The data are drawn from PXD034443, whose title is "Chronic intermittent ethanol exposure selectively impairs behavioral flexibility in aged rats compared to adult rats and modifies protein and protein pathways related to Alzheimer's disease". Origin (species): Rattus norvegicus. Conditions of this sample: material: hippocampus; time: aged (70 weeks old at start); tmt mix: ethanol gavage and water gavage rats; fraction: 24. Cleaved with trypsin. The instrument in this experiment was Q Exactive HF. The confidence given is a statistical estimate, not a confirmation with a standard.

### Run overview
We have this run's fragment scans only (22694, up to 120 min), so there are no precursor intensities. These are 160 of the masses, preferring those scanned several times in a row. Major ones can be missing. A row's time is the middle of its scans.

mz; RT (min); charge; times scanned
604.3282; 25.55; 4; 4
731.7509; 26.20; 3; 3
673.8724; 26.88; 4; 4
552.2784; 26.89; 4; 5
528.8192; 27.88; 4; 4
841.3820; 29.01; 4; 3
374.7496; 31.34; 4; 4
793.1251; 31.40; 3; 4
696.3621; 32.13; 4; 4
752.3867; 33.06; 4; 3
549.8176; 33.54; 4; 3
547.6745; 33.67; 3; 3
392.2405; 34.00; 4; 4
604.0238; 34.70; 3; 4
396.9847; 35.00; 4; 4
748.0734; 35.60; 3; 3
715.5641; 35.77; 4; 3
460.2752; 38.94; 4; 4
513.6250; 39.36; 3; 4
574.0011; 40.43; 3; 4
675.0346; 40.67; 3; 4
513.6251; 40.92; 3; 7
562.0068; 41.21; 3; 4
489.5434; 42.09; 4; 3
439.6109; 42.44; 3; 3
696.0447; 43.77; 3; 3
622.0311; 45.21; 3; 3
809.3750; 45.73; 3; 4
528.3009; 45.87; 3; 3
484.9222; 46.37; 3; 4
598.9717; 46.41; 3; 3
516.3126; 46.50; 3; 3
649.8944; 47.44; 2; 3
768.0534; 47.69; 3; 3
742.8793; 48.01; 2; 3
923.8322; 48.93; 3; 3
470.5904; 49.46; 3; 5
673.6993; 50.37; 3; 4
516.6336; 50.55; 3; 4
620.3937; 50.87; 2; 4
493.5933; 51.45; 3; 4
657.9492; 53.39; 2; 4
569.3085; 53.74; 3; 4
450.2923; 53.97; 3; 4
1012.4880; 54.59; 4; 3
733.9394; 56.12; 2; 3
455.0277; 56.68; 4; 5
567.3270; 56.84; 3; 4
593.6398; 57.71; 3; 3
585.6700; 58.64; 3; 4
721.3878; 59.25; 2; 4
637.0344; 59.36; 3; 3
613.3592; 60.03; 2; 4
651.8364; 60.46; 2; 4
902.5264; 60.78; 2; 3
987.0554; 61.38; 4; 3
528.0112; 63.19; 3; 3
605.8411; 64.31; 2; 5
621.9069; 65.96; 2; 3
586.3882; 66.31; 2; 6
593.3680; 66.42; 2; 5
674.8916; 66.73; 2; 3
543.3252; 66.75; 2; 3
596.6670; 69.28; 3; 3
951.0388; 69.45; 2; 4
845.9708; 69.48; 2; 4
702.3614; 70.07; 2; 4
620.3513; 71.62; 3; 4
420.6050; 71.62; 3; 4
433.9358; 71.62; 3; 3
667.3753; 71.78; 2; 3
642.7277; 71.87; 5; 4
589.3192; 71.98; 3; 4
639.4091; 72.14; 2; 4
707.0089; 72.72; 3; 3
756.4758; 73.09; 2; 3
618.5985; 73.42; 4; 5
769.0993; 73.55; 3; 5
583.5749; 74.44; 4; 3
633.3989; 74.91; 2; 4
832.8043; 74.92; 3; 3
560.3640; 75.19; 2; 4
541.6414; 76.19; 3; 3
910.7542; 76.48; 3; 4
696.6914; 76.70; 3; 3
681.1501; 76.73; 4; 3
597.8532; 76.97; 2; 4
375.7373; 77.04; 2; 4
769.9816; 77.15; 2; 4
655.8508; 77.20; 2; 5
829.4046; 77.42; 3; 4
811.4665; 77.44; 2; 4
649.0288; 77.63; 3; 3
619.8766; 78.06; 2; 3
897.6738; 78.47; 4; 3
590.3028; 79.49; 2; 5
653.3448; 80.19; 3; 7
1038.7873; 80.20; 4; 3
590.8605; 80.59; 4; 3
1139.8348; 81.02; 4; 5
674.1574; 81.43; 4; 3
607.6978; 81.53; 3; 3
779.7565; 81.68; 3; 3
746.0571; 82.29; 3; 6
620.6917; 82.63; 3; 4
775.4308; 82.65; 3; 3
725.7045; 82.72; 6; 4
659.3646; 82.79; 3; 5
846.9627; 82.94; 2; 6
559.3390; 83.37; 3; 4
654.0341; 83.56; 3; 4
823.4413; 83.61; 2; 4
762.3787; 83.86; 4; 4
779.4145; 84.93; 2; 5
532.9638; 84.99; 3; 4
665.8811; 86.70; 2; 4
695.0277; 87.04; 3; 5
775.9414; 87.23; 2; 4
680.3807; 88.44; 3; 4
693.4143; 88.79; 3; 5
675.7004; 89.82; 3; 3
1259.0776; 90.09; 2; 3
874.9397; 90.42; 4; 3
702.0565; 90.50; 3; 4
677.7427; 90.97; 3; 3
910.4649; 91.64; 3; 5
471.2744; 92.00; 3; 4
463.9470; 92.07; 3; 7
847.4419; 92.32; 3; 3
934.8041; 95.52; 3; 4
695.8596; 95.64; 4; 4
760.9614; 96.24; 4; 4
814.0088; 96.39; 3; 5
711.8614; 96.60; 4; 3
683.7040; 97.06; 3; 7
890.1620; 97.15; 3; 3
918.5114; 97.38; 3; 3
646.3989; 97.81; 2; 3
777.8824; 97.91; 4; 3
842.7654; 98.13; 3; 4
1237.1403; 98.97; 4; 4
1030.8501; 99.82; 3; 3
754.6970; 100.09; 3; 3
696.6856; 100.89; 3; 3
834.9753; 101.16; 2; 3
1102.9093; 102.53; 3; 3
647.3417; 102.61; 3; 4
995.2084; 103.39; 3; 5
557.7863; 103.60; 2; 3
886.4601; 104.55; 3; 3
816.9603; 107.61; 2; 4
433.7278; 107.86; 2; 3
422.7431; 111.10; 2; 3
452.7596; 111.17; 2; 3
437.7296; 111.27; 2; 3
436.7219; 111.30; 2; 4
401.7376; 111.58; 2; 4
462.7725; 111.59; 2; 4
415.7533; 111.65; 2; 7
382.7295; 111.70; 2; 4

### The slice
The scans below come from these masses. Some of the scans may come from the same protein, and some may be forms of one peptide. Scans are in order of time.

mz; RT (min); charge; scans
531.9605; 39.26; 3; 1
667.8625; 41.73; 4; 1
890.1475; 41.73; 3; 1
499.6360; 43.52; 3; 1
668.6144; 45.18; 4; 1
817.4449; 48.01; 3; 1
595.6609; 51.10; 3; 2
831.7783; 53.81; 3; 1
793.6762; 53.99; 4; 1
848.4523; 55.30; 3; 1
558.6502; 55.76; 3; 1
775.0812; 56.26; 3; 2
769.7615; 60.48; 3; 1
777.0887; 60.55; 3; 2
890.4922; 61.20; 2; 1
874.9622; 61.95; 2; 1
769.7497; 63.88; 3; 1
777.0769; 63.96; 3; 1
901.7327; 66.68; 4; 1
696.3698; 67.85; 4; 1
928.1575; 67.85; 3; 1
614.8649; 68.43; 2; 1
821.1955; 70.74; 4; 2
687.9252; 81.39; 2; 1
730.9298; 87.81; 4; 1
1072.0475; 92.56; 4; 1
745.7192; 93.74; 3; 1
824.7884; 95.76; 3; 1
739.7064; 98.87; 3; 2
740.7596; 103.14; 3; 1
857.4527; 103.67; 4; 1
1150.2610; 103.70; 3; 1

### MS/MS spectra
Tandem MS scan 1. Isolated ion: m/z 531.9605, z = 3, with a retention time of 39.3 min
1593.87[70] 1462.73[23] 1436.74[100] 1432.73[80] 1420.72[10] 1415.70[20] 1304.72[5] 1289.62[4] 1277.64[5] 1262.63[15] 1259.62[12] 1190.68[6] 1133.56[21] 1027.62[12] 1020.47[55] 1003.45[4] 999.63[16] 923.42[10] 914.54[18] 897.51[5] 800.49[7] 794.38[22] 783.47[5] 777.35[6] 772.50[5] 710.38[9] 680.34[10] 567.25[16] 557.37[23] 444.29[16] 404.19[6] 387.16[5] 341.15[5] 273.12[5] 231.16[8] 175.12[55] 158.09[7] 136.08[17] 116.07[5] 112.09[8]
Peak assignments: 1593.87 is precursor, 175.12 is y1, 1020.47 is y8, 557.37 is b2-NH3, 794.38 is y6, 1133.56 is y9, 914.54 is b5, 136.08 is imm(Y), 567.25 is y4, 999.63 is a6, 1027.62 is b6, 923.42 is y7, 680.34 is y5, 710.38 is b9++, 231.16 is b1++, 112.09 is imm(R-NH3), 158.09 is y1-NH3, 800.49 is b4, 404.19 is y3, 777.35 is y6-NH3, 1190.68 is b7, 772.50 is a4, 1304.72 is b8, 273.12 is y2-NH3, 387.16 is y3-NH3, 897.51 is b5-NH3, 341.15 is int. PEN, 783.47 is b4-NH3, 1003.45 is y8-NH3
Rank 1: [TMTpro]-RLPENLYNDR - 99%

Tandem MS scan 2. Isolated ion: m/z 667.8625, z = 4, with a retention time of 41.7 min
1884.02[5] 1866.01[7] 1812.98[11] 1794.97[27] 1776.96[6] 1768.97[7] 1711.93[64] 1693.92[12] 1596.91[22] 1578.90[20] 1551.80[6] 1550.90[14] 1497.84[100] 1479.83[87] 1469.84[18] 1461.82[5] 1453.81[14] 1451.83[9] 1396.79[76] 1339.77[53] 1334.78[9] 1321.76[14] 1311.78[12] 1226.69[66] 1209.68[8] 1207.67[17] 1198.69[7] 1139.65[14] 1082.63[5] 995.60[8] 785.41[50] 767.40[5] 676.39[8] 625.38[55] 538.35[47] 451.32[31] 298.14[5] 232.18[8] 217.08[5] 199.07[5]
Peak assignments: 1497.84 is b9, 1479.83 is b9-H2O, 1396.79 is b8, 1226.69 is b6, 1711.93 is b11, 625.38 is y3, 1339.77 is b7, 785.41 is y4, 538.35 is y2, 451.32 is y1, 1794.97 is b12-H2O, 1596.91 is b10, 1578.90 is b10-H2O, 1469.84 is a9, 1321.76 is b7-H2O, 1139.65 is b5, 1693.92 is b11-H2O, 1311.78 is a7, 1812.98 is b12, 995.60 is b3, 1866.01 is b13-H2O, 1198.69 is a6, 1082.63 is b4, 217.08 is int. ES, 1884.02 is b13, 199.07 is int. ES-H2O, 767.40 is y4-H2O
Rank 1: [TMTpro]-K[TMTpro]EESGSLGTVDTAC[Carbamidomethyl]SSK[TMTpro] - 99%

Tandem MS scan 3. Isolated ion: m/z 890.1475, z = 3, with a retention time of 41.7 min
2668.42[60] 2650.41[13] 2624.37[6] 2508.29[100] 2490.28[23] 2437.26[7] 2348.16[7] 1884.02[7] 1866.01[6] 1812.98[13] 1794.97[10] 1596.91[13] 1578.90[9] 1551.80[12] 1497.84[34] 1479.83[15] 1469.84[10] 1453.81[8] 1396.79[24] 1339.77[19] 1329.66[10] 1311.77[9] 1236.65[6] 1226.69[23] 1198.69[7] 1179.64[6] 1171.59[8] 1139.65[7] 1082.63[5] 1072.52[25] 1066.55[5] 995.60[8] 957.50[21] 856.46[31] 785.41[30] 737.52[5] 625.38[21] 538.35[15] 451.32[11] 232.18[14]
Same neutral mass as scan 2, at another charge and at about the same time. The peaks in common include scan 2's b9, b10, b12, b13, y1, y2, y3 and y4.
Peak assignments: 2668.42 is precursor, 1497.84 is b9, 785.41 is y4, 1072.52 is y7, 1396.79 is b8, 1226.69 is b6, 625.38 is y3, 957.50 is y6, 1339.77 is b7, 1479.83 is b9-H2O, 538.35 is y2, 1812.98 is b12, 1596.91 is b10, 451.32 is y1, 1329.66 is y10, 1794.97 is b12-H2O, 1469.84 is a9, 1311.77 is a7, 1578.90 is b10-H2O, 995.60 is b3, 1171.59 is y8, 1884.02 is b13, 1198.69 is a6, 1139.65 is b5, 1866.01 is b13-H2O, 737.52 is b1, 1082.63 is b4
Rank 1: [TMTpro]-K[TMTpro]EESGSLGTVDTAC[Carbamidomethyl]SSK[TMTpro] - 99%

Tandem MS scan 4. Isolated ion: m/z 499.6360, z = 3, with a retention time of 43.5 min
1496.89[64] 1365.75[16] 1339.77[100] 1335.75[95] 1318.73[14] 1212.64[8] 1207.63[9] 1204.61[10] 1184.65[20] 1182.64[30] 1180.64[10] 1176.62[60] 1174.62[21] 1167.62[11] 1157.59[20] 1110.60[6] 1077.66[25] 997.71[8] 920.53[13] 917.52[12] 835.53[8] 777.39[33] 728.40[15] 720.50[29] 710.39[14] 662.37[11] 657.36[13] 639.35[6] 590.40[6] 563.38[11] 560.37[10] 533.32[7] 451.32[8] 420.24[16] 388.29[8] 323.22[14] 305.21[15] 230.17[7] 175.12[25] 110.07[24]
Peak assignments: 1496.89 is precursor, 777.39 is b4, 720.50 is y3, 175.12 is y1, 1077.66 is y6, 420.24 is b1, 305.21 is tag ion, 662.37 is b3, 835.53 is y4, 533.32 is b2, 590.40 is y2-NH3
Rank 1: [TMTpro]-DLEDIK[TMTpro]R - 99%

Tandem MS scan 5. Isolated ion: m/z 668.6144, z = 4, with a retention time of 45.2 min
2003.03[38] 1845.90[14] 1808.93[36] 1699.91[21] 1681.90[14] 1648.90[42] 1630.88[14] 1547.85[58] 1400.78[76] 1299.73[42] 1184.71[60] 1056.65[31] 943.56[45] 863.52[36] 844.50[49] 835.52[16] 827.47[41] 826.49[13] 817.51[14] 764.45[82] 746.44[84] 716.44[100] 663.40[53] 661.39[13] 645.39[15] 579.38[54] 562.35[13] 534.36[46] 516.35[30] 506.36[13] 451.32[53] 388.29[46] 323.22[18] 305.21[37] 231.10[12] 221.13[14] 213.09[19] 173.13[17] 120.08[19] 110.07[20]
Peak assignments: 716.44 is y3, 746.44 is b4-H2O, 764.45 is b4, 1400.78 is y10, 1184.71 is y8, 1547.85 is y11, 579.38 is y2, 663.40 is b3, 451.32 is y1, 844.50 is y4, 534.36 is b2, 943.56 is y5, 1648.90 is y12, 1299.73 is y9, 827.47 is y4-NH3, 305.21 is tag ion, 863.52 is b5, 1808.93 is y13, 1056.65 is y6, 516.35 is b2-H2O, 110.07 is imm(H), 120.08 is imm(F), 213.09 is int. TE-H2O, 835.52 is a5, 645.39 is b3-H2O, 1630.88 is y12-H2O, 562.35 is y2-NH3, 506.36 is a2, 826.49 is y4-H2O, 231.10 is int. TE
Rank 1: [TMTpro]-KTETVC[Carbamidomethyl]TFTDGALVQHQK[TMTpro] - 55% / K[TMTpro]TETVC[Carbamidomethyl]TFTDGALVQHQK[TMTpro] - 40%
The doubt is over which residue is modified.

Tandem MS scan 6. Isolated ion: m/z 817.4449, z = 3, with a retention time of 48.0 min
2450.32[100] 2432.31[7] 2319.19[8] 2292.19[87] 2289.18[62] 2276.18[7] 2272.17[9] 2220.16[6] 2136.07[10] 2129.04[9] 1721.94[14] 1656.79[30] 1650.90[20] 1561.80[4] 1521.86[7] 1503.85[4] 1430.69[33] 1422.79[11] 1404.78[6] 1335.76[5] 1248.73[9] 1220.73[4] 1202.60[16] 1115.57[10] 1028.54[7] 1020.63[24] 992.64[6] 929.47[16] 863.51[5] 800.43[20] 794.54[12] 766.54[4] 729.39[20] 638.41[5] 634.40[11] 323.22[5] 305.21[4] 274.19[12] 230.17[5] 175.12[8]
Peak assignments: 2450.32 is precursor, 1430.69 is y14, 1656.79 is y16, 1020.63 is b4, 729.39 is y7, 800.43 is y8, 1650.90 is b10, 929.47 is y9, 1202.60 is y12, 1721.94 is b11, 274.19 is y2, 794.54 is b2, 1422.79 is b8, 1115.57 is y11, 1248.73 is b6, 175.12 is y1, 1521.86 is b9, 1028.54 is y10, 1404.78 is b8-H2O, 992.64 is a4, 1335.76 is b7, 766.54 is a2, 305.21 is tag ion, 1503.85 is b9-H2O, 1220.73 is a6
Rank 1: [TMTpro]-GK[TMTpro]PEPMSSVEAPSAAEVR - 99%

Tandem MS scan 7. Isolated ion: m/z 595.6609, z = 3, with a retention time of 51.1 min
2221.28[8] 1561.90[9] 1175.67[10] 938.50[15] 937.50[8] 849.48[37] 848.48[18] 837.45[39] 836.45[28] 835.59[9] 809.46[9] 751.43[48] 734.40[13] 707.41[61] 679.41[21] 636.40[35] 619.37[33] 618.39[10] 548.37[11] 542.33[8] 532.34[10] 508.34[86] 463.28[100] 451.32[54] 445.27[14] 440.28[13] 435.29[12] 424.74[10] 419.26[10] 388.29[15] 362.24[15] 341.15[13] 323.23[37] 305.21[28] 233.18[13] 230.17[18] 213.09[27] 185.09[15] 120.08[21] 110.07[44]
Peak assignments: 463.28 is b2, 508.34 is y2, 707.41 is b4, 451.32 is y1, 751.43 is y4, 636.40 is y3, 619.37 is y3-NH3, 305.21 is tag ion, 836.45 is b5, 213.09 is int. PD, 679.41 is a4, 120.08 is imm(F), 848.48 is y5, 185.09 is int. PD-CO, 362.24 is b1, 445.27 is b2-H2O, 341.15 is int. PDQ, 734.40 is y4-NH3, 435.29 is a2, 424.74 is y5++, 532.34 is a3, 618.39 is y3-H2O, 937.50 is b6, 542.33 is b3-H2O
Rank 1: [TMTpro]-GTPFETPDQGK[TMTpro] - 99%

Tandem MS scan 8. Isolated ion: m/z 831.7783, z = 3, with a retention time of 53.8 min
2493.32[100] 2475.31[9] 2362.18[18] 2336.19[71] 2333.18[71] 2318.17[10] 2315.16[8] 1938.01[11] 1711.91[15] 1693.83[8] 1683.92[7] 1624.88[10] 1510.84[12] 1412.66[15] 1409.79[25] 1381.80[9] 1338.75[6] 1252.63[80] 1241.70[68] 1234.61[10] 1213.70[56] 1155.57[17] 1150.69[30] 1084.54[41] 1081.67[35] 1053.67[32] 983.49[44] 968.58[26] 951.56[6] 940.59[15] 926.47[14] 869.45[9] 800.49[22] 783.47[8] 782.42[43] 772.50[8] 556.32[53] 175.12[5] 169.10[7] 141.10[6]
Peak assignments: 2493.32 is precursor, 1252.63 is y14, 1241.70 is b8, 1213.70 is a8, 556.32 is y6, 983.49 is y11, 782.42 is y8, 1084.54 is y12, 1081.67 is b7, 1053.67 is a7, 968.58 is b6, 1409.79 is b10, 800.49 is b4, 1155.57 is y13, 1412.66 is y15, 1711.91 is b14, 940.59 is a6, 926.47 is y10, 1510.84 is b11, 1938.01 is b16, 1624.88 is b13, 1234.61 is y14-H2O, 1381.80 is a10, 869.45 is y9, 772.50 is a4, 1693.83 is y18, 783.47 is b4-NH3, 1683.92 is a14, 169.10 is int. PA, 1338.75 is b9, 141.10 is int. PA-CO, 951.56 is b6-NH3, 175.12 is y1
Rank 1: [TMTpro]-RLPEPALC[Carbamidomethyl]PATGGSPEPGAVGR - 99%

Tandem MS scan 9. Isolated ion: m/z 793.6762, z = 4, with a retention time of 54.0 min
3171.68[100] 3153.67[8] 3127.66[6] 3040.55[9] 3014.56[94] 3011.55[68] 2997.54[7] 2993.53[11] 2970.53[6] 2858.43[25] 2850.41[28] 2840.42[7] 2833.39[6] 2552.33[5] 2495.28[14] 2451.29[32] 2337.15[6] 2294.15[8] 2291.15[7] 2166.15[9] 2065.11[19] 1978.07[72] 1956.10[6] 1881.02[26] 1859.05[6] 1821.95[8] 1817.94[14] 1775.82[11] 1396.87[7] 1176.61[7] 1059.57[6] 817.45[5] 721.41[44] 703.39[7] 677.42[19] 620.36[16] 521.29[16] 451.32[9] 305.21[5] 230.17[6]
Peak assignments: 3171.68 is precursor, 1978.07 is y12, 721.41 is b4, 2451.29 is y17, 1881.02 is y11, 677.42 is y3, 2065.11 is y13, 521.29 is b2, 620.36 is b3, 2495.28 is b18, 1775.82 is b14, 451.32 is y1, 2166.15 is y14, 1176.61 is b9-H2O, 1396.87 is y7, 703.39 is b4-H2O, 305.21 is tag ion, 2552.33 is y18
Rank 1: [TMTpro]-TDVTPSTTSPPSYDSVTK[TMTpro]PEK[TMTpro] + a sodium ion in place of a proton (+21.982 Da) (site open) - 90%

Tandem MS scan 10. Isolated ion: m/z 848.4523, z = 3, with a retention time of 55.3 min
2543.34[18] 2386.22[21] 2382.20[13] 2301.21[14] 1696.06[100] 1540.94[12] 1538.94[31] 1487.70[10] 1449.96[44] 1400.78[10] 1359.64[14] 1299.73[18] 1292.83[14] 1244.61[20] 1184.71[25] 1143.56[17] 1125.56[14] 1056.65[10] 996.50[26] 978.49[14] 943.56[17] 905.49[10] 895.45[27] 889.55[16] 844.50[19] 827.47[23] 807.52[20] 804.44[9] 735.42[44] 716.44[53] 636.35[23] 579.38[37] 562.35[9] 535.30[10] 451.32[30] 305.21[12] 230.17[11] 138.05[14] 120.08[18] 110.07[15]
Peak assignments: 716.44 is y3, 735.42 is b4, 579.38 is y2, 451.32 is y1, 895.45 is b5, 996.50 is b6, 1184.71 is y8, 827.47 is y4-NH3, 636.35 is b3, 1244.61 is b8, 844.50 is y4, 1299.73 is y9, 120.08 is imm(F), 2543.34 is precursor, 1143.56 is b7, 943.56 is y5, 110.07 is imm(H), 978.49 is b6-H2O, 1125.56 is b7-H2O, 1359.64 is b9, 305.21 is tag ion, 1400.78 is y10, 535.30 is b2, 1487.70 is b11, 1056.65 is y6, 562.35 is y2-NH3
Rank 1: [TMTpro]-TETVC[Carbamidomethyl]TFTDGALVQHQK[TMTpro] - 99%

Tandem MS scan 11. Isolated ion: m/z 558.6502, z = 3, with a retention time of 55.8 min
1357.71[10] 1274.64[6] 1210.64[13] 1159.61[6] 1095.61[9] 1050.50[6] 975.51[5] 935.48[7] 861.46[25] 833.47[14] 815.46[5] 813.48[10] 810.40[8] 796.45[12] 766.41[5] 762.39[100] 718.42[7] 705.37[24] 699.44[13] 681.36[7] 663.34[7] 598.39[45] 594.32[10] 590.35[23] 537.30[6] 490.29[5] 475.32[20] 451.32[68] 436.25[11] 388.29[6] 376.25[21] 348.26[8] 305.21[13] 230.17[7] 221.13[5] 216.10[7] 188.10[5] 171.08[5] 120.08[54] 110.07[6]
Peak assignments: 762.39 is b5, 451.32 is y1, 120.08 is imm(F), 598.39 is y2, 861.46 is b6, 705.37 is b4, 590.35 is b3, 376.25 is b1, 475.32 is b2, 833.47 is a6, 305.21 is tag ion, 699.44 is y3, 796.45 is y4-NH3, 813.48 is y4, 348.26 is a1, 216.10 is int. NT, 975.51 is b7, 188.10 is int. NT-CO
Rank 1: [TMTpro]-AVDDGVNTFK[TMTpro] - 99%

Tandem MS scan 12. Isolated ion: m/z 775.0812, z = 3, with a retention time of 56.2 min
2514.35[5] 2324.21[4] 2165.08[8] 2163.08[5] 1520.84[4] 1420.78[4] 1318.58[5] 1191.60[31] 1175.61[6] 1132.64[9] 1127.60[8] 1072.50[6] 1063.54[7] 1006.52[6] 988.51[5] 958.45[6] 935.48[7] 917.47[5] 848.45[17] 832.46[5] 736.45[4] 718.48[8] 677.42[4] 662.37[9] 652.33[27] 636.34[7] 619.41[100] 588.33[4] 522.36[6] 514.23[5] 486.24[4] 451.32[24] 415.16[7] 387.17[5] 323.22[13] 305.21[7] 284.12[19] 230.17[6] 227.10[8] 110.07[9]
Peak assignments: 619.41 is y3, 1191.60 is b9, 652.33 is b3, 451.32 is y1, 284.12 is int. PEG, 848.45 is b5, 1132.64 is y8, 1127.60 is b9-CH4SO, 718.48 is y4, 227.10 is int. EP, 415.16 is int. PEGM, 305.21 is tag ion, 935.48 is b6, 1063.54 is b8, 522.36 is y2, 1006.52 is b7, 514.23 is int. PEGMV, 917.47 is b6-H2O, 988.51 is b7-H2O, 588.33 is b3-CH4SO
Rank 1: [TMTpro]-M[Oxidation]AEPVSAGQPEGMVPAK[TMTpro] - 99%

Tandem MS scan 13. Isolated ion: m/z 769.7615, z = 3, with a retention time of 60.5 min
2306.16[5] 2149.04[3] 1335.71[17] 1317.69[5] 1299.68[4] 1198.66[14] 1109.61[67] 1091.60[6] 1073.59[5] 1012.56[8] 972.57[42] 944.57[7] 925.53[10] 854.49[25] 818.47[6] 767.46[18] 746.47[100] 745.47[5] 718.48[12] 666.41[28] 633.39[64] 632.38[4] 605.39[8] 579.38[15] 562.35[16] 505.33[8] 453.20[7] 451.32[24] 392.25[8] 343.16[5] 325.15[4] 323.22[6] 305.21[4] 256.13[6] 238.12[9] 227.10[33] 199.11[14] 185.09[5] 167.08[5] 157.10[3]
Peak assignments: 746.47 is b5, 1109.61 is y8, 633.39 is b4, 972.57 is b7, 227.10 is int. PE, 666.41 is y3, 854.49 is y5, 451.32 is y1, 767.46 is y4, 1335.71 is y10, 562.35 is b3, 579.38 is y2, 1198.66 is b9, 199.11 is int. PE-CO, 718.48 is a5, 925.53 is y6, 238.12 is int. PSA-H2O, 1012.56 is y7, 605.39 is a4, 392.25 is b1, 505.33 is b2, 944.57 is a7, 453.20 is int. PEPE, 256.13 is int. PSA, 1091.60 is y8-H2O, 185.09 is int. PS, 167.08 is int. PS-H2O, 1317.69 is y10-H2O, 343.16 is int. PSAS, 305.21 is tag ion, 157.10 is int. PS-CO
Rank 1: [TMTpro]-SIGALPEPEPSASTSQK[TMTpro] - 99%

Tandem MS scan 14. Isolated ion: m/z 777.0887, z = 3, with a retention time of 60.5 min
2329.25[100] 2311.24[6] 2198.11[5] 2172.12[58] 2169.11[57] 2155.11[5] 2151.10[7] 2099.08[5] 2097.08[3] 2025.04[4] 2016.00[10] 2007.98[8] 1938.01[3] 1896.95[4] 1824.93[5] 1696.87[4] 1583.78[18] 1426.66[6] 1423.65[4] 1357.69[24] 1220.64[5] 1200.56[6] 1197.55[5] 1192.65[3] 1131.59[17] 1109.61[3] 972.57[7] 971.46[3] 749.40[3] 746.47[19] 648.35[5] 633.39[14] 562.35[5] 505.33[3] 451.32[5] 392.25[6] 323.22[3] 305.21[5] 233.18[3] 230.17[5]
Compared with scan 13, this peptide measures about 21.98 Da heavier. Recurring here: scan 13's b1, b2, b3, b4, b5, b7, y1 and y8. Moved by the same mass: that scan's b9 to 1220.64, y10 to 1357.69.
Peak assignments: 2329.25 is precursor, 1357.69 is y10, 746.47 is b5, 1583.78 is y12, 633.39 is b4, 972.57 is b7, 392.25 is b1, 562.35 is b3, 1220.64 is b9, 1824.93 is y15, 451.32 is y1, 305.21 is tag ion, 1696.87 is y13, 1109.61 is y8, 505.33 is b2, 1938.01 is y16, 1192.65 is a9
Rank 1: [TMTpro]-SIGALPEPEPSASTSQK[TMTpro] + a sodium ion in place of a proton (+21.982 Da) (site open) - 90%

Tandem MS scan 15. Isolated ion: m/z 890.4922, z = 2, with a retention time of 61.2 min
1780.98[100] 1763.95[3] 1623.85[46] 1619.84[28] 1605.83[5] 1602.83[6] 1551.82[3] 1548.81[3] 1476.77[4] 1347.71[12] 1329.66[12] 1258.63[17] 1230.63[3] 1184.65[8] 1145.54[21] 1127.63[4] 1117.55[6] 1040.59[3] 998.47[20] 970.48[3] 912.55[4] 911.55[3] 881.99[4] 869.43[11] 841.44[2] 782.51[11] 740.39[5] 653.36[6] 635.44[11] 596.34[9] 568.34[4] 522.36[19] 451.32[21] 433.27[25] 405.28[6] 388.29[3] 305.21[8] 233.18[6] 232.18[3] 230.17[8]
Peak assignments: 433.27 is b1, 1145.54 is b7, 451.32 is y1, 998.47 is b6, 522.36 is y2, 1258.63 is b8, 1329.66 is b9, 1347.71 is y9, 635.44 is y3, 782.51 is y4, 869.43 is b5, 596.34 is b2, 1184.65 is y8, 305.21 is tag ion, 1117.55 is a7, 405.28 is a1, 653.36 is b3, 740.39 is b4, 568.34 is a2, 912.55 is y5 M+1, 1127.63 is y7, 1040.59 is y6, 911.55 is y5, 970.48 is a6, 1230.63 is a8, 841.44 is a5
Rank 1: [TMTpro]-QYGSEEFLAK[TMTpro] - 99%

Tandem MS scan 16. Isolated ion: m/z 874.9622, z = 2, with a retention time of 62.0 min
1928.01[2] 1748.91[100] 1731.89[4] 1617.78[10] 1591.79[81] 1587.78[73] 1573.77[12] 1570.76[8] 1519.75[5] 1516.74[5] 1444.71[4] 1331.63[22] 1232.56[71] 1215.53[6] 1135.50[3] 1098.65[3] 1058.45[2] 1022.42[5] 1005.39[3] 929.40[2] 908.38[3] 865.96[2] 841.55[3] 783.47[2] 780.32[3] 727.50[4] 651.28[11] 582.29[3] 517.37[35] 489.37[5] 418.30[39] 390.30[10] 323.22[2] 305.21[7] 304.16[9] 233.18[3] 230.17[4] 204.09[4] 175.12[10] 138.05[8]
Peak assignments: 1748.91 is precursor, 1232.56 is y10, 418.30 is b1, 517.37 is b2, 1331.63 is y11, 651.28 is y5, 175.12 is y1, 390.30 is a1, 304.16 is y2, 305.21 is tag ion, 1215.53 is y10-NH3, 1022.42 is y8, 489.37 is a2, 727.50 is b4, 908.38 is y7, 582.29 is int. PLNQE, 1135.50 is y9, 841.55 is b5, 1005.39 is y8-NH3, 780.32 is y6, 1098.65 is b7, 865.96 is precursor-H2O++
Rank 1: [TMTpro]-LVPLNQESMEER - 99%

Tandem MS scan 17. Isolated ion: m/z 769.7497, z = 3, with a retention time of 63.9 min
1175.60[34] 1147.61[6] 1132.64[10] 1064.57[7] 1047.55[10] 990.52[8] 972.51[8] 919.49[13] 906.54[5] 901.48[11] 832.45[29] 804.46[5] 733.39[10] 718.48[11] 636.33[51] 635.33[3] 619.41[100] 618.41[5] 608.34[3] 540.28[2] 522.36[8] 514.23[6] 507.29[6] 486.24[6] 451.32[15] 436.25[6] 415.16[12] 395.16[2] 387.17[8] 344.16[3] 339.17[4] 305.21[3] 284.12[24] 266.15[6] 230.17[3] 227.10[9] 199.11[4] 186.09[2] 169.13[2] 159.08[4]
Compared with scan 12, this peptide measures about 15.99 Da lighter. Recurring here: that scan's y1, y2, y3, y4 and y8. Moved by the same mass: scan 12's b3 to 636.33, b5 to 832.45, b6 to 919.49, b7 to 990.52, b8 to 1047.55.
Peak assignments: 619.41 is y3, 636.33 is b3, 1175.60 is b9, 832.45 is b5, 284.12 is int. PEG, 451.32 is y1, 919.49 is b6, 415.16 is int. PEGM, 901.48 is b6-H2O, 718.48 is y4, 1047.55 is b8, 1132.64 is y8, 733.39 is b4, 227.10 is int. EP, 990.52 is b7, 972.51 is b7-H2O, 522.36 is y2, 436.25 is b1, 1147.61 is a9, 507.29 is b2, 514.23 is int. PEGMV, 804.46 is a5, 906.54 is y6, 199.11 is int. EP-CO, 159.08 is int. SA, 608.34 is a3, 344.16 is int. SAGQ, 305.21 is tag ion, 540.28 is int. PVSAGQ, 186.09 is int. GQ
Rank 1: [TMTpro]-MAEPVSAGQPEGMVPAK[TMTpro] - 99%

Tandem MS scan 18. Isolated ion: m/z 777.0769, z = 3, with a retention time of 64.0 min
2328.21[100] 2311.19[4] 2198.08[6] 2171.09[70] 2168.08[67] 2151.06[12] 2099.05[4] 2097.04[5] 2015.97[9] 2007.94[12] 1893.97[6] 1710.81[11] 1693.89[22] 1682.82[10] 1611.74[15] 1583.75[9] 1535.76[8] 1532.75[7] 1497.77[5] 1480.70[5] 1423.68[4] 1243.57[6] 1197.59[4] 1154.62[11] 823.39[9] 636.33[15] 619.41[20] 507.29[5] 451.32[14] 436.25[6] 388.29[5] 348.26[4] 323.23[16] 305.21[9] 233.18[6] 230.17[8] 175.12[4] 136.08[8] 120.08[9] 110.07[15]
Relative to scan 17, the neutral mass is about 21.98 Da heavier. Recurring here: that scan's b1, b2, b3, y1 and y3. Shifted by that mass: that scan's y8 to 1154.62.
Peak assignments: 1693.89 is y14, 619.41 is y3, 636.33 is b3, 1611.74 is b13, 451.32 is y1, 1154.62 is y8, 1710.81 is b14, 1682.82 is a14, 305.21 is tag ion, 1583.75 is a13, 436.25 is b1, 1893.97 is y16, 1497.77 is y12, 1480.70 is b12, 507.29 is b2, 1423.68 is b11
Rank 1: [TMTpro]-MAEPVSAGQPEGMVPAK[TMTpro] and a sodium ion in place of a proton (+21.982 Da), position not fixed by the fragments - 90%

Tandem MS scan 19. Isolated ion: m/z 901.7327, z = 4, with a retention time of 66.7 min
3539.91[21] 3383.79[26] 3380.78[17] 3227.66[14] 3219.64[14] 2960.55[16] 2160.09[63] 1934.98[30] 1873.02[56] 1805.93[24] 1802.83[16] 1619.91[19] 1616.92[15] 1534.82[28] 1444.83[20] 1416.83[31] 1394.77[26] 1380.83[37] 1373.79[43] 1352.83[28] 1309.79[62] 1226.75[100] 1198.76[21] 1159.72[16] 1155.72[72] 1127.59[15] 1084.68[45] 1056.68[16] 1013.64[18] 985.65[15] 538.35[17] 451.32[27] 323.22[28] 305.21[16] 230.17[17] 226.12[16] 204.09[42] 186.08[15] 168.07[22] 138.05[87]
Peak assignments: 1226.75 is b10, 1155.72 is b9, 2160.09 is y16, 1309.79 is b11-CH4SO, 1084.68 is b8, 1373.79 is b11, 1380.83 is b12-CH4SO, 1416.83 is a12, 1934.98 is y14, 1534.82 is y10, 451.32 is y1, 1805.93 is y13, 1198.76 is a10, 1444.83 is b12, 1013.64 is b7, 2960.55 is b26-CH4SO, 305.21 is tag ion, 1056.68 is a8, 985.65 is a7
Rank 1: [TMTpro]-VRPGSVLAAAM[Oxidation]APQEAAEPVRDVSWDEK[TMTpro] - 90%

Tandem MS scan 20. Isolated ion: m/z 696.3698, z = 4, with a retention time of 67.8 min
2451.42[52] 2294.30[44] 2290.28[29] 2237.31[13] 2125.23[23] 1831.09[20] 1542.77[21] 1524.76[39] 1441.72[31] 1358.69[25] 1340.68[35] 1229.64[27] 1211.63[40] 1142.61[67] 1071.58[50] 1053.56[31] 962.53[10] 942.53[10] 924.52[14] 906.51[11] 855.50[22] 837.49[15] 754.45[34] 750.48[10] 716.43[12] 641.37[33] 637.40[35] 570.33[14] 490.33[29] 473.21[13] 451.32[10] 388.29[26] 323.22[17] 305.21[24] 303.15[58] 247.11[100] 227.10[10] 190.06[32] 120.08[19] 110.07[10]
Peak assignments: 247.11 is y2, 1142.61 is b9, 1071.58 is b8, 1211.63 is b10-H2O, 1340.68 is b11-H2O, 637.40 is int. FGK[TMTpro], 754.45 is b5, 641.37 is b4, 1441.72 is b12-H2O, 1053.56 is b8-H2O, 490.33 is int. GK[TMTpro], 1229.64 is b10, 1358.69 is b11, 305.21 is tag ion, 855.50 is b6, 1542.77 is b13-H2O, 120.08 is imm(F), 837.49 is b6-H2O, 924.52 is b7-H2O, 570.33 is b3, 473.21 is y4, 716.43 is int. GK[TMTpro]PE, 962.53 is y6, 110.07 is imm(H), 942.53 is b7, 227.10 is int. PE, 750.48 is int. LFGK[TMTpro]
Rank 1: [TMTpro]-AHGALTSEASETTLFGK[TMTpro]PEPM - 99%

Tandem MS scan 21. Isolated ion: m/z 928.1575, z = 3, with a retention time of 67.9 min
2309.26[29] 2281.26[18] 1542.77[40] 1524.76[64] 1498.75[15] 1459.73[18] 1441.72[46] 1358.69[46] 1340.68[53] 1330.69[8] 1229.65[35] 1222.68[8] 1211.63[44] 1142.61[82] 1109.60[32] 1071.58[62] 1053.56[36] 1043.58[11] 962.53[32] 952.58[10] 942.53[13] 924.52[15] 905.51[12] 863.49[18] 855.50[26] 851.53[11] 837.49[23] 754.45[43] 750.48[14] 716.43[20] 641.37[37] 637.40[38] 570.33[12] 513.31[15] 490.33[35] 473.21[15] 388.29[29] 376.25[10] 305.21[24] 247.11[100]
The same neutral mass as scan 20, in a different charge state and at about the same time. Recurring here: scan 20's b7, b8, b9, b10, b11, y2, y4 and y6.
Peak assignments: 247.11 is y2, 1142.61 is b9, 1071.58 is b8, 1340.68 is b11-H2O, 1441.72 is b12-H2O, 1358.69 is b11, 1211.63 is b10-H2O, 754.45 is b5, 1542.77 is b13-H2O, 637.40 is int. FGK[TMTpro], 641.37 is b4, 1053.56 is b8-H2O, 490.33 is int. GK[TMTpro], 1229.65 is b10, 1109.60 is y7, 962.53 is y6, 855.50 is b6, 305.21 is tag ion, 837.49 is b6-H2O, 716.43 is int. GK[TMTpro]PE, 1459.73 is b12, 924.52 is b7-H2O, 473.21 is y4, 513.31 is b2, 750.48 is int. LFGK[TMTpro], 942.53 is b7, 905.51 is y5, 570.33 is b3, 1043.58 is a8, 376.25 is b1, 1330.69 is a11, 1222.68 is y8
Rank 1: [TMTpro]-AHGALTSEASETTLFGK[TMTpro]PEPM - 99%

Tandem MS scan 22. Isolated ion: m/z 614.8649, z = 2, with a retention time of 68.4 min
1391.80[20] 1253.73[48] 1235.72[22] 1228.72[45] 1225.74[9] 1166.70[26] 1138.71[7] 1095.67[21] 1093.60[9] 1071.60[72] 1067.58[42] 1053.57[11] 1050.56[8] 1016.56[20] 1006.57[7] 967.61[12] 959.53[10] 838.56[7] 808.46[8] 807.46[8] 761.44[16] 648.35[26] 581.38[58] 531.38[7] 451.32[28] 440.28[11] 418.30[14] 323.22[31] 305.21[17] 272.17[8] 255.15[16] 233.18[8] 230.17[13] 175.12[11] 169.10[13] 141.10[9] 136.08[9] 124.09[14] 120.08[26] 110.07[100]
Peak assignments: 581.38 is y5, 1228.72 is precursor, 648.35 is b3, 305.21 is tag ion, 761.44 is b4, 255.15 is y2-NH3, 418.30 is b1, 175.12 is y1, 272.17 is y2
Rank 1: [TMTpro]-LDDLPVPR - 99%

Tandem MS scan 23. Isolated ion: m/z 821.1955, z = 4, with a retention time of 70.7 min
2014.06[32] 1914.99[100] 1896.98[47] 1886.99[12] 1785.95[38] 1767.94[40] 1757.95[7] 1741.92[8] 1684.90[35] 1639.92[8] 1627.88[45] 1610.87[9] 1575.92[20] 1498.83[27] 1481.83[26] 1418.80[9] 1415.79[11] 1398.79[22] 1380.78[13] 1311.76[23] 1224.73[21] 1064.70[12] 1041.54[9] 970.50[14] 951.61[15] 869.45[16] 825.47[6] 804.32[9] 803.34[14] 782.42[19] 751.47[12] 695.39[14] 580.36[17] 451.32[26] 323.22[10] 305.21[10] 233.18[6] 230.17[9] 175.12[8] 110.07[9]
Peak assignments: 451.32 is y1, 1481.83 is b8-H2O, 1311.76 is b6, 1398.79 is b7, 1224.73 is b5, 782.42 is y4, 580.36 is y2, 869.45 is y5, 951.61 is b3, 970.50 is y6, 695.39 is y3, 1380.78 is b7-H2O, 1064.70 is b4, 305.21 is tag ion, 1610.87 is b9-H2O, 1041.54 is y7
Rank 1: [TMTpro]-K[TMTpro]VDLC[Carbamidomethyl]SSTEGTEVILATSSDEK[TMTpro] - 99%

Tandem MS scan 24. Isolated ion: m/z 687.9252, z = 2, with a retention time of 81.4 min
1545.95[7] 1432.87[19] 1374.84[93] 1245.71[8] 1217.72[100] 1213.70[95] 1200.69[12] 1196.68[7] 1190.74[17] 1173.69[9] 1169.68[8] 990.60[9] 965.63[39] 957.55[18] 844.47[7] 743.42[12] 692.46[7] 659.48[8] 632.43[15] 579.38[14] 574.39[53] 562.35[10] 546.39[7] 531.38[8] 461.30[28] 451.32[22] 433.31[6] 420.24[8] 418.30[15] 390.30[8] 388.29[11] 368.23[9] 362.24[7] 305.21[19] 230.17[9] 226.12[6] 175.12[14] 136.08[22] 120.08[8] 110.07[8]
Peak assignments: 1374.84 is precursor, 305.21 is tag ion, 957.55 is y8, 418.30 is b1, 632.43 is b3, 175.12 is y1, 743.42 is y6, 368.23 is y3-NH3, 990.60 is b6, 390.30 is a1, 120.08 is imm(F), 531.38 is b2, 844.47 is y7
Rank 1: [TMTpro]-ILTPFNPIR - 95%

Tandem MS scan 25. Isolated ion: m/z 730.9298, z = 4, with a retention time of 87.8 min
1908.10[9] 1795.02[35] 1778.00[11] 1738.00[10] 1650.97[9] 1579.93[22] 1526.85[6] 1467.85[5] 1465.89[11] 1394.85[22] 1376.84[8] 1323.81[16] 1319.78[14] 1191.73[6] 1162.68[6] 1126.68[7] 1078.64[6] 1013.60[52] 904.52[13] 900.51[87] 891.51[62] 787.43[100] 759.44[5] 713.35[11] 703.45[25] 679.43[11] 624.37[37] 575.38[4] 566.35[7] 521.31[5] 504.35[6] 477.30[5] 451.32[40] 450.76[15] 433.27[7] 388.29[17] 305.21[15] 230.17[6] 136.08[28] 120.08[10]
Peak assignments: 787.43 is b4, 900.51 is b5, 891.51 is y5, 1013.60 is b6, 451.32 is y1, 624.37 is b3, 1795.02 is y12, 136.08 is imm(Y), 1579.93 is y9, 1394.85 is y7, 1323.81 is y6, 305.21 is tag ion, 679.43 is y3, 1778.00 is y12-NH3, 1465.89 is y8, 120.08 is imm(F), 1738.00 is y11, 1908.10 is y13, 1650.97 is y10, 1376.84 is y7-H2O, 1126.68 is b7, 566.35 is y2, 1526.85 is b12, 504.35 is int. AK[TMTpro], 477.30 is b2, 759.44 is a4, 575.38 is int. AAK[TMTpro]
Rank 1: [TMTpro]-ATFYLLIGSANAAK[TMTpro]PDLDK[TMTpro] - 99%

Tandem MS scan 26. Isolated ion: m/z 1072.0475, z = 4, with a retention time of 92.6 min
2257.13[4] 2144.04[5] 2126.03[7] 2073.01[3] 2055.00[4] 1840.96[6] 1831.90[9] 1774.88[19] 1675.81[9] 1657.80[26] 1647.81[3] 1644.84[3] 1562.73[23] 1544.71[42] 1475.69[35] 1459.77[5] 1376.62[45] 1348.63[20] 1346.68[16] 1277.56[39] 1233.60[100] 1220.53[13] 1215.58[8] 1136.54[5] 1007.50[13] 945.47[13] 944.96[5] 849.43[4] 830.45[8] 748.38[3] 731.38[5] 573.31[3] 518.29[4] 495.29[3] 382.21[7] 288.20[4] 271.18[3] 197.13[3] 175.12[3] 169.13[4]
Peak assignments: 1233.60 is y11, 1376.62 is b10, 1544.71 is b12-H2O, 1277.56 is b9, 1475.69 is b11, 1657.80 is b13-H2O, 1562.73 is b12, 1348.63 is a10, 1774.88 is b14, 1346.68 is y12, 945.47 is b6, 1220.53 is b8, 1007.50 is y9, 1675.81 is b13, 1831.90 is b15, 1215.58 is y11-H2O, 830.45 is b5, 382.21 is int. PVGQ, 2126.03 is b19-H2O, 1840.96 is y17, 731.38 is b4, 1459.77 is y13, 1136.54 is y10, 944.96 is b16++, 2144.04 is b19, 849.43 is y7, 2257.13 is b20, 288.20 is y2, 518.29 is y4, 2055.00 is b18-H2O, 169.13 is int. PV-CO, 1644.84 is y15, 495.29 is int. PVGQL, 197.13 is int. PV, 271.18 is y2-NH3, 573.31 is b2, 175.12 is y1, 2073.01 is b18, 748.38 is y6, 1647.81 is a13
Rank 1: [TMTpro]-MHSAVDC[Carbamidomethyl]N[Deamidated]GVVSLVGGPSALTSPVGQLLPEGTTTETEIR - 98%

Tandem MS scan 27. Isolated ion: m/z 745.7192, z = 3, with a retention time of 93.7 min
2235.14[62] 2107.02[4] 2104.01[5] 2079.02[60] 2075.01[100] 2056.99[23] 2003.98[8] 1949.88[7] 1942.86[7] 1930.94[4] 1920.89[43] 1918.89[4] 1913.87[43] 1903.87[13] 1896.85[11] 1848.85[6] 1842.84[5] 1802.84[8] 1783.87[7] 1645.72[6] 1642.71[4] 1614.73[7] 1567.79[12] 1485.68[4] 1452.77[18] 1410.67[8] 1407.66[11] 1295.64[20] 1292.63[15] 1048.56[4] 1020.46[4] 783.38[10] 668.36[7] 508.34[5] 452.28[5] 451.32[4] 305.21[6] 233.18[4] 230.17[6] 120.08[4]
Peak assignments: 2235.14 is precursor, 1452.77 is y9, 1567.79 is y10, 783.38 is b4, 1614.73 is b10, 668.36 is b3, 1783.87 is y12, 305.21 is tag ion, 452.28 is b1, 508.34 is y2, 1048.56 is y6, 451.32 is y1, 120.08 is imm(F), 1485.68 is b9
Rank 1: [TMTpro]-FTDDYQLFEELGK[TMTpro] plus a sodium ion in place of a proton (+21.982 Da), site not determined - 40% / none of these - 60%

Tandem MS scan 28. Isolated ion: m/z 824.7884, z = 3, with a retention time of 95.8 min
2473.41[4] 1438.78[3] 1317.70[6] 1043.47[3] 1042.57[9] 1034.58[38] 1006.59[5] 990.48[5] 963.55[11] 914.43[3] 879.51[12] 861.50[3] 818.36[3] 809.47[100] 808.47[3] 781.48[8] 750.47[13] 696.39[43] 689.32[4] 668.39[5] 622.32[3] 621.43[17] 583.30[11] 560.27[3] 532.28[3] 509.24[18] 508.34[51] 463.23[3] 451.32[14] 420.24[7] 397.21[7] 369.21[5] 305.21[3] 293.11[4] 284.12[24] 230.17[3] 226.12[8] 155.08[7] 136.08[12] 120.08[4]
Peak assignments: 809.47 is b4, 508.34 is y2, 696.39 is b3, 1034.58 is b7, 284.12 is int. PAD, 509.24 is int. PGAPAD, 621.43 is y3, 451.32 is y1, 750.47 is y4, 879.51 is y5, 136.08 is imm(Y), 583.30 is b2, 963.55 is b6, 1042.57 is y6, 226.12 is int. PGA, 781.48 is a4, 397.21 is int. PADL, 155.08 is int. PG, 420.24 is b1, 1317.70 is b10, 668.39 is a3, 1006.59 is a7, 293.11 is int. YE, 689.32 is int. PADLYE, 305.21 is tag ion, 1438.78 is y10, 560.27 is int. PADLY, 861.50 is y5-H2O
Rank 1: [TMTpro]-DYLLPGAPADLYEELGK[TMTpro] - 99%

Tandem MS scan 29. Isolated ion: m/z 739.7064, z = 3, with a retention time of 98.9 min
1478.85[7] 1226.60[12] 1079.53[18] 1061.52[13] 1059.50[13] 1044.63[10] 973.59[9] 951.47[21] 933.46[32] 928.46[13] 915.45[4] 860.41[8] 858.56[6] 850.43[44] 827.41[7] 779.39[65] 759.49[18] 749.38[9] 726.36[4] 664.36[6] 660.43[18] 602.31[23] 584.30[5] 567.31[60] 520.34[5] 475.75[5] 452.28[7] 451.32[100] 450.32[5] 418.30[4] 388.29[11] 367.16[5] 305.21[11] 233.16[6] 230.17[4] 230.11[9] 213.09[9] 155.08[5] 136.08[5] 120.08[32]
Peak assignments: 451.32 is y1, 779.39 is b4, 567.31 is b2, 850.43 is b5, 933.46 is b6-H2O, 120.08 is imm(F), 602.31 is y2, 951.47 is b6, 1079.53 is b7, 1061.52 is b7-H2O, 1226.60 is b8, 305.21 is tag ion, 213.09 is int. DP, 230.11 is int. TQ, 749.38 is y3, 860.41 is y4-H2O, 452.28 is b1, 664.36 is b3, 584.30 is y2-H2O
Rank 1: [TMTpro]-FDPDATQFIEFC[Trioxidation]K[TMTpro] - 90%

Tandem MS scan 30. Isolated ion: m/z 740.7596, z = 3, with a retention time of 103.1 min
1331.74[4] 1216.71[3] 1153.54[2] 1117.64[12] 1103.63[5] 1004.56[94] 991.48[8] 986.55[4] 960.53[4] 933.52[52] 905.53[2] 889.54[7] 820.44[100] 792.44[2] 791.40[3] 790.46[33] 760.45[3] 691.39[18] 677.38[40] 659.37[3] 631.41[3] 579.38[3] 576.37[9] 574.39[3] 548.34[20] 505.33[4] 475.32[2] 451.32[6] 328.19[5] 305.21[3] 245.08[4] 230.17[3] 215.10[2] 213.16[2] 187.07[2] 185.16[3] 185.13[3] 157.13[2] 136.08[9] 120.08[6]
Peak assignments: 820.44 is b5, 1004.56 is b7, 933.52 is b6, 677.38 is y3, 790.46 is y4, 548.34 is y2, 691.39 is b4, 1117.64 is b8, 576.37 is b3, 889.54 is y5, 451.32 is y1, 328.19 is int. LVD, 1103.63 is y7, 1331.74 is b10, 505.33 is b2, 245.08 is int. DE, 986.55 is b7-H2O, 659.37 is y3-H2O, 1216.71 is b9, 185.16 is int. LV-CO, 185.13 is int. LA, 305.21 is tag ion, 157.13 is int. LA-CO, 905.53 is a6, 792.44 is a5, 215.10 is int. VD, 213.16 is int. LV, 187.07 is int. AD
Rank 1: [TMTpro]-SLADELALVDVLED[Dehydrated]K[TMTpro] - 90%

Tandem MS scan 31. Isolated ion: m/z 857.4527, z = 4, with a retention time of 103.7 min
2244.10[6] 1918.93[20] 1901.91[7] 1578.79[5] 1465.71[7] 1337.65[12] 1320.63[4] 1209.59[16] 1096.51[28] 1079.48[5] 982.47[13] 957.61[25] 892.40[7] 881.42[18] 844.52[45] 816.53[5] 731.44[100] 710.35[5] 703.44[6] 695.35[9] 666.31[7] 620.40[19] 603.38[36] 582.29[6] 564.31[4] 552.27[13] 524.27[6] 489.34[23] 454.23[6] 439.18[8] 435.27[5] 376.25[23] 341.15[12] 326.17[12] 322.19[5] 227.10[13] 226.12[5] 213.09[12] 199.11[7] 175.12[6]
Peak assignments: 731.44 is b4, 844.52 is b5, 603.38 is b3, 1096.51 is y9, 957.61 is b6, 489.34 is b2, 376.25 is b1, 1918.93 is y16, 881.42 is y7, 1209.59 is y10, 227.10 is int. PE, 552.27 is int. PEPDL, 982.47 is y8, 341.15 is int. PQD, 213.09 is int. PD, 326.17 is int. PDL, 1337.65 is y11, 695.35 is y5, 439.18 is int. PEPD, 1465.71 is y12, 1901.91 is y16-NH3, 199.11 is int. PE-CO, 666.31 is int. PDLPQD, 703.44 is a4, 582.29 is int. PQDLQ, 175.12 is y1, 454.23 is int. DLPQ, 2244.10 is y19, 816.53 is a5, 322.19 is y2, 1578.79 is y13, 435.27 is y3, 1079.48 is y9-NH3, 226.12 is int. PQ, 710.35 is int. PQDLQQ, 564.31 is y4, 1320.63 is y11-NH3
Rank 1: [TMTpro]-ALNQLLPEPDLPQDLQQLNTGEMEIFR - 99%

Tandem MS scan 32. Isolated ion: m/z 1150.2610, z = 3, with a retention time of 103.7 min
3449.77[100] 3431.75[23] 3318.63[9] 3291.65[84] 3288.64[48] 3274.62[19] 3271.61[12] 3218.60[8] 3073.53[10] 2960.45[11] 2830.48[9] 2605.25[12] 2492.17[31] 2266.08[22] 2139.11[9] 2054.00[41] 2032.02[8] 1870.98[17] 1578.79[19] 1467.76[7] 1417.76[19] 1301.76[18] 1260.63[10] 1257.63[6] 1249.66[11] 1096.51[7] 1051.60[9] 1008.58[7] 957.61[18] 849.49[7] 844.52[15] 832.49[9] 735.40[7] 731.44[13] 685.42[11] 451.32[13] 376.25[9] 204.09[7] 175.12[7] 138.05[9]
Peak assignments: 2492.17 is y21, 2266.08 is y19, 1578.79 is y13, 1417.76 is b10, 957.61 is b6, 1870.98 is b14, 844.52 is b5, 731.44 is b4, 2605.25 is y22, 2960.45 is y25, 3073.53 is y26, 376.25 is b1, 2032.02 is y17, 175.12 is y1, 1096.51 is y9
Rank 1: [TMTpro]-ALNQLLPEPDLPQDLQQLNTGEMEIFR with a sodium ion in place of a proton (+21.982 Da) (unlocalised) - 40% / none of these - 60%

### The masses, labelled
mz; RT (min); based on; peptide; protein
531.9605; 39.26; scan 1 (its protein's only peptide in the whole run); [TMTpro]-RLPENLYNDR; Uqcrb (rests on one peptide)
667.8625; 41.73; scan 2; [TMTpro]-K[TMTpro]EESGSLGTVDTAC[Carbamidomethyl]SSK[TMTpro]; Gprin1
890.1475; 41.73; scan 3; [TMTpro]-K[TMTpro]EESGSLGTVDTAC[Carbamidomethyl]SSK[TMTpro]; Gprin1
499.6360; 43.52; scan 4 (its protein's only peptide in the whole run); [TMTpro]-DLEDIK[TMTpro]R; Gjb6 (rests on one peptide)
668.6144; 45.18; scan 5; [TMTpro]-KTETVC[Carbamidomethyl]TFTDGALVQHQK[TMTpro] (site uncertain); Fabp5
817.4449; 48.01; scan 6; [TMTpro]-GK[TMTpro]PEPMSSVEAPSAAEVR; Gprin1
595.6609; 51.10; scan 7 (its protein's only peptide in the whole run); [TMTpro]-GTPFETPDQGK[TMTpro]; Ormdl3 (rests on one peptide)
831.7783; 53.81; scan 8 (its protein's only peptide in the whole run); [TMTpro]-RLPEPALC[Carbamidomethyl]PATGGSPEPGAVGR; Cacna1e (rests on one peptide)
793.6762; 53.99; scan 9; [TMTpro]-TDVTPSTTSPPSYDSVTK[TMTpro]PEK[TMTpro], carrying a sodium ion in place of a proton (+21.982 Da) at an undetermined site; Scn2a
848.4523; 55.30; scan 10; [TMTpro]-TETVC[Carbamidomethyl]TFTDGALVQHQK[TMTpro]; Fabp5
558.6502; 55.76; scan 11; [TMTpro]-AVDDGVNTFK[TMTpro]; Cct8
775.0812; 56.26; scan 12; [TMTpro]-M[Oxidation]AEPVSAGQPEGMVPAK[TMTpro]; Gprin1
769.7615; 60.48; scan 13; [TMTpro]-SIGALPEPEPSASTSQK[TMTpro]; Gprin1
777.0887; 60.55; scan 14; [TMTpro]-SIGALPEPEPSASTSQK[TMTpro] with a sodium ion in place of a proton (+21.982 Da) (unlocalised); Gprin1
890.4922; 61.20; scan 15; [TMTpro]-QYGSEEFLAK[TMTpro]; Cct8
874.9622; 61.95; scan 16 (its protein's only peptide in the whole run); [TMTpro]-LVPLNQESMEER; Nup93 (rests on one peptide)
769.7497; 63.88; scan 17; [TMTpro]-MAEPVSAGQPEGMVPAK[TMTpro]; Gprin1
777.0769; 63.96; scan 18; [TMTpro]-MAEPVSAGQPEGMVPAK[TMTpro] with a sodium ion in place of a proton (+21.982 Da) (unlocalised); Gprin1
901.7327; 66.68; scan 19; [TMTpro]-VRPGSVLAAAM[Oxidation]APQEAAEPVRDVSWDEK[TMTpro]; Gprin1
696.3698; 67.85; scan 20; [TMTpro]-AHGALTSEASETTLFGK[TMTpro]PEPM; Gprin1
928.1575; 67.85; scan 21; [TMTpro]-AHGALTSEASETTLFGK[TMTpro]PEPM; Gprin1
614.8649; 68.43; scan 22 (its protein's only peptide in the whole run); [TMTpro]-LDDLPVPR; Zfyve16 (rests on one peptide)
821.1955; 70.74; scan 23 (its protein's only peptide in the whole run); [TMTpro]-K[TMTpro]VDLC[Carbamidomethyl]SSTEGTEVILATSSDEK[TMTpro]; Ift25 (rests on one peptide)
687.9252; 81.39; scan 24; [TMTpro]-ILTPFNPIR; Scn2a (or a close relative)
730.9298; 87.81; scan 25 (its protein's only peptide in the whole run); [TMTpro]-ATFYLLIGSANAAK[TMTpro]PDLDK[TMTpro]; Tomm70 (rests on one peptide)
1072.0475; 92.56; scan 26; [TMTpro]-MHSAVDC[Carbamidomethyl]N[Deamidated]GVVSLVGGPSALTSPVGQLLPEGTTTETEIR; Scn2a
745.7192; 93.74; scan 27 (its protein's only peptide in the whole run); [TMTpro]-FTDDYQLFEELGK[TMTpro] and a sodium ion in place of a proton (+21.982 Da), position not fixed by the fragments (only a guess); Camk2g, if the peptide is right (rests on one peptide)
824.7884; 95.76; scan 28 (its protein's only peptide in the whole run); [TMTpro]-DYLLPGAPADLYEELGK[TMTpro]; Dipk1b (rests on one peptide)
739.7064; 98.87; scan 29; [TMTpro]-FDPDATQFIEFC[Trioxidation]K[TMTpro]; Scn2a (or a close relative)
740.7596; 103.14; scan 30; [TMTpro]-SLADELALVDVLED[Dehydrated]K[TMTpro]; Ldhb
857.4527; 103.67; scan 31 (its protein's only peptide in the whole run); [TMTpro]-ALNQLLPEPDLPQDLQQLNTGEMEIFR; Stat2 (rests on one peptide)
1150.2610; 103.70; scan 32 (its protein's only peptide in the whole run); [TMTpro]-ALNQLLPEPDLPQDLQQLNTGEMEIFR + a sodium ion in place of a proton (+21.982 Da) (site open) (only a guess); Stat2, if the peptide is right (rests on one peptide)

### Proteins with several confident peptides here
- Scans 2, 3, 6, 12, 13, 14, 17, 18, 19, 20 and 21: 6 peptides of G protein-regulated inducer of neurite outgrowth 1 (Gprin1, A0A8I6AJM0). These scans cover residues 60-92, 155-171, 312-328, 649-665 and 797-824 of its 914 residues.
- Scans 5 and 10: 2 peptides of Fatty acid-binding protein 5 (Fabp5, P55053). These scans cover residues 82-99 of its 135 residues.
- Scans 9, 24, 26 and 29: 4 peptides of Sodium channel protein type 2 subunit alpha (Scn2a, P04775). These scans cover residues 111-119, 644-682, 1805-1817 and 1963-1983 of its 2005 residues. 2 of the peptides could also come from a close relative.
- Scans 11 and 15: 2 peptides of T-complex protein 1 subunit theta (Cct8, D4ACB8). These scans cover residues 172-181 and 391-400 of its 548 residues.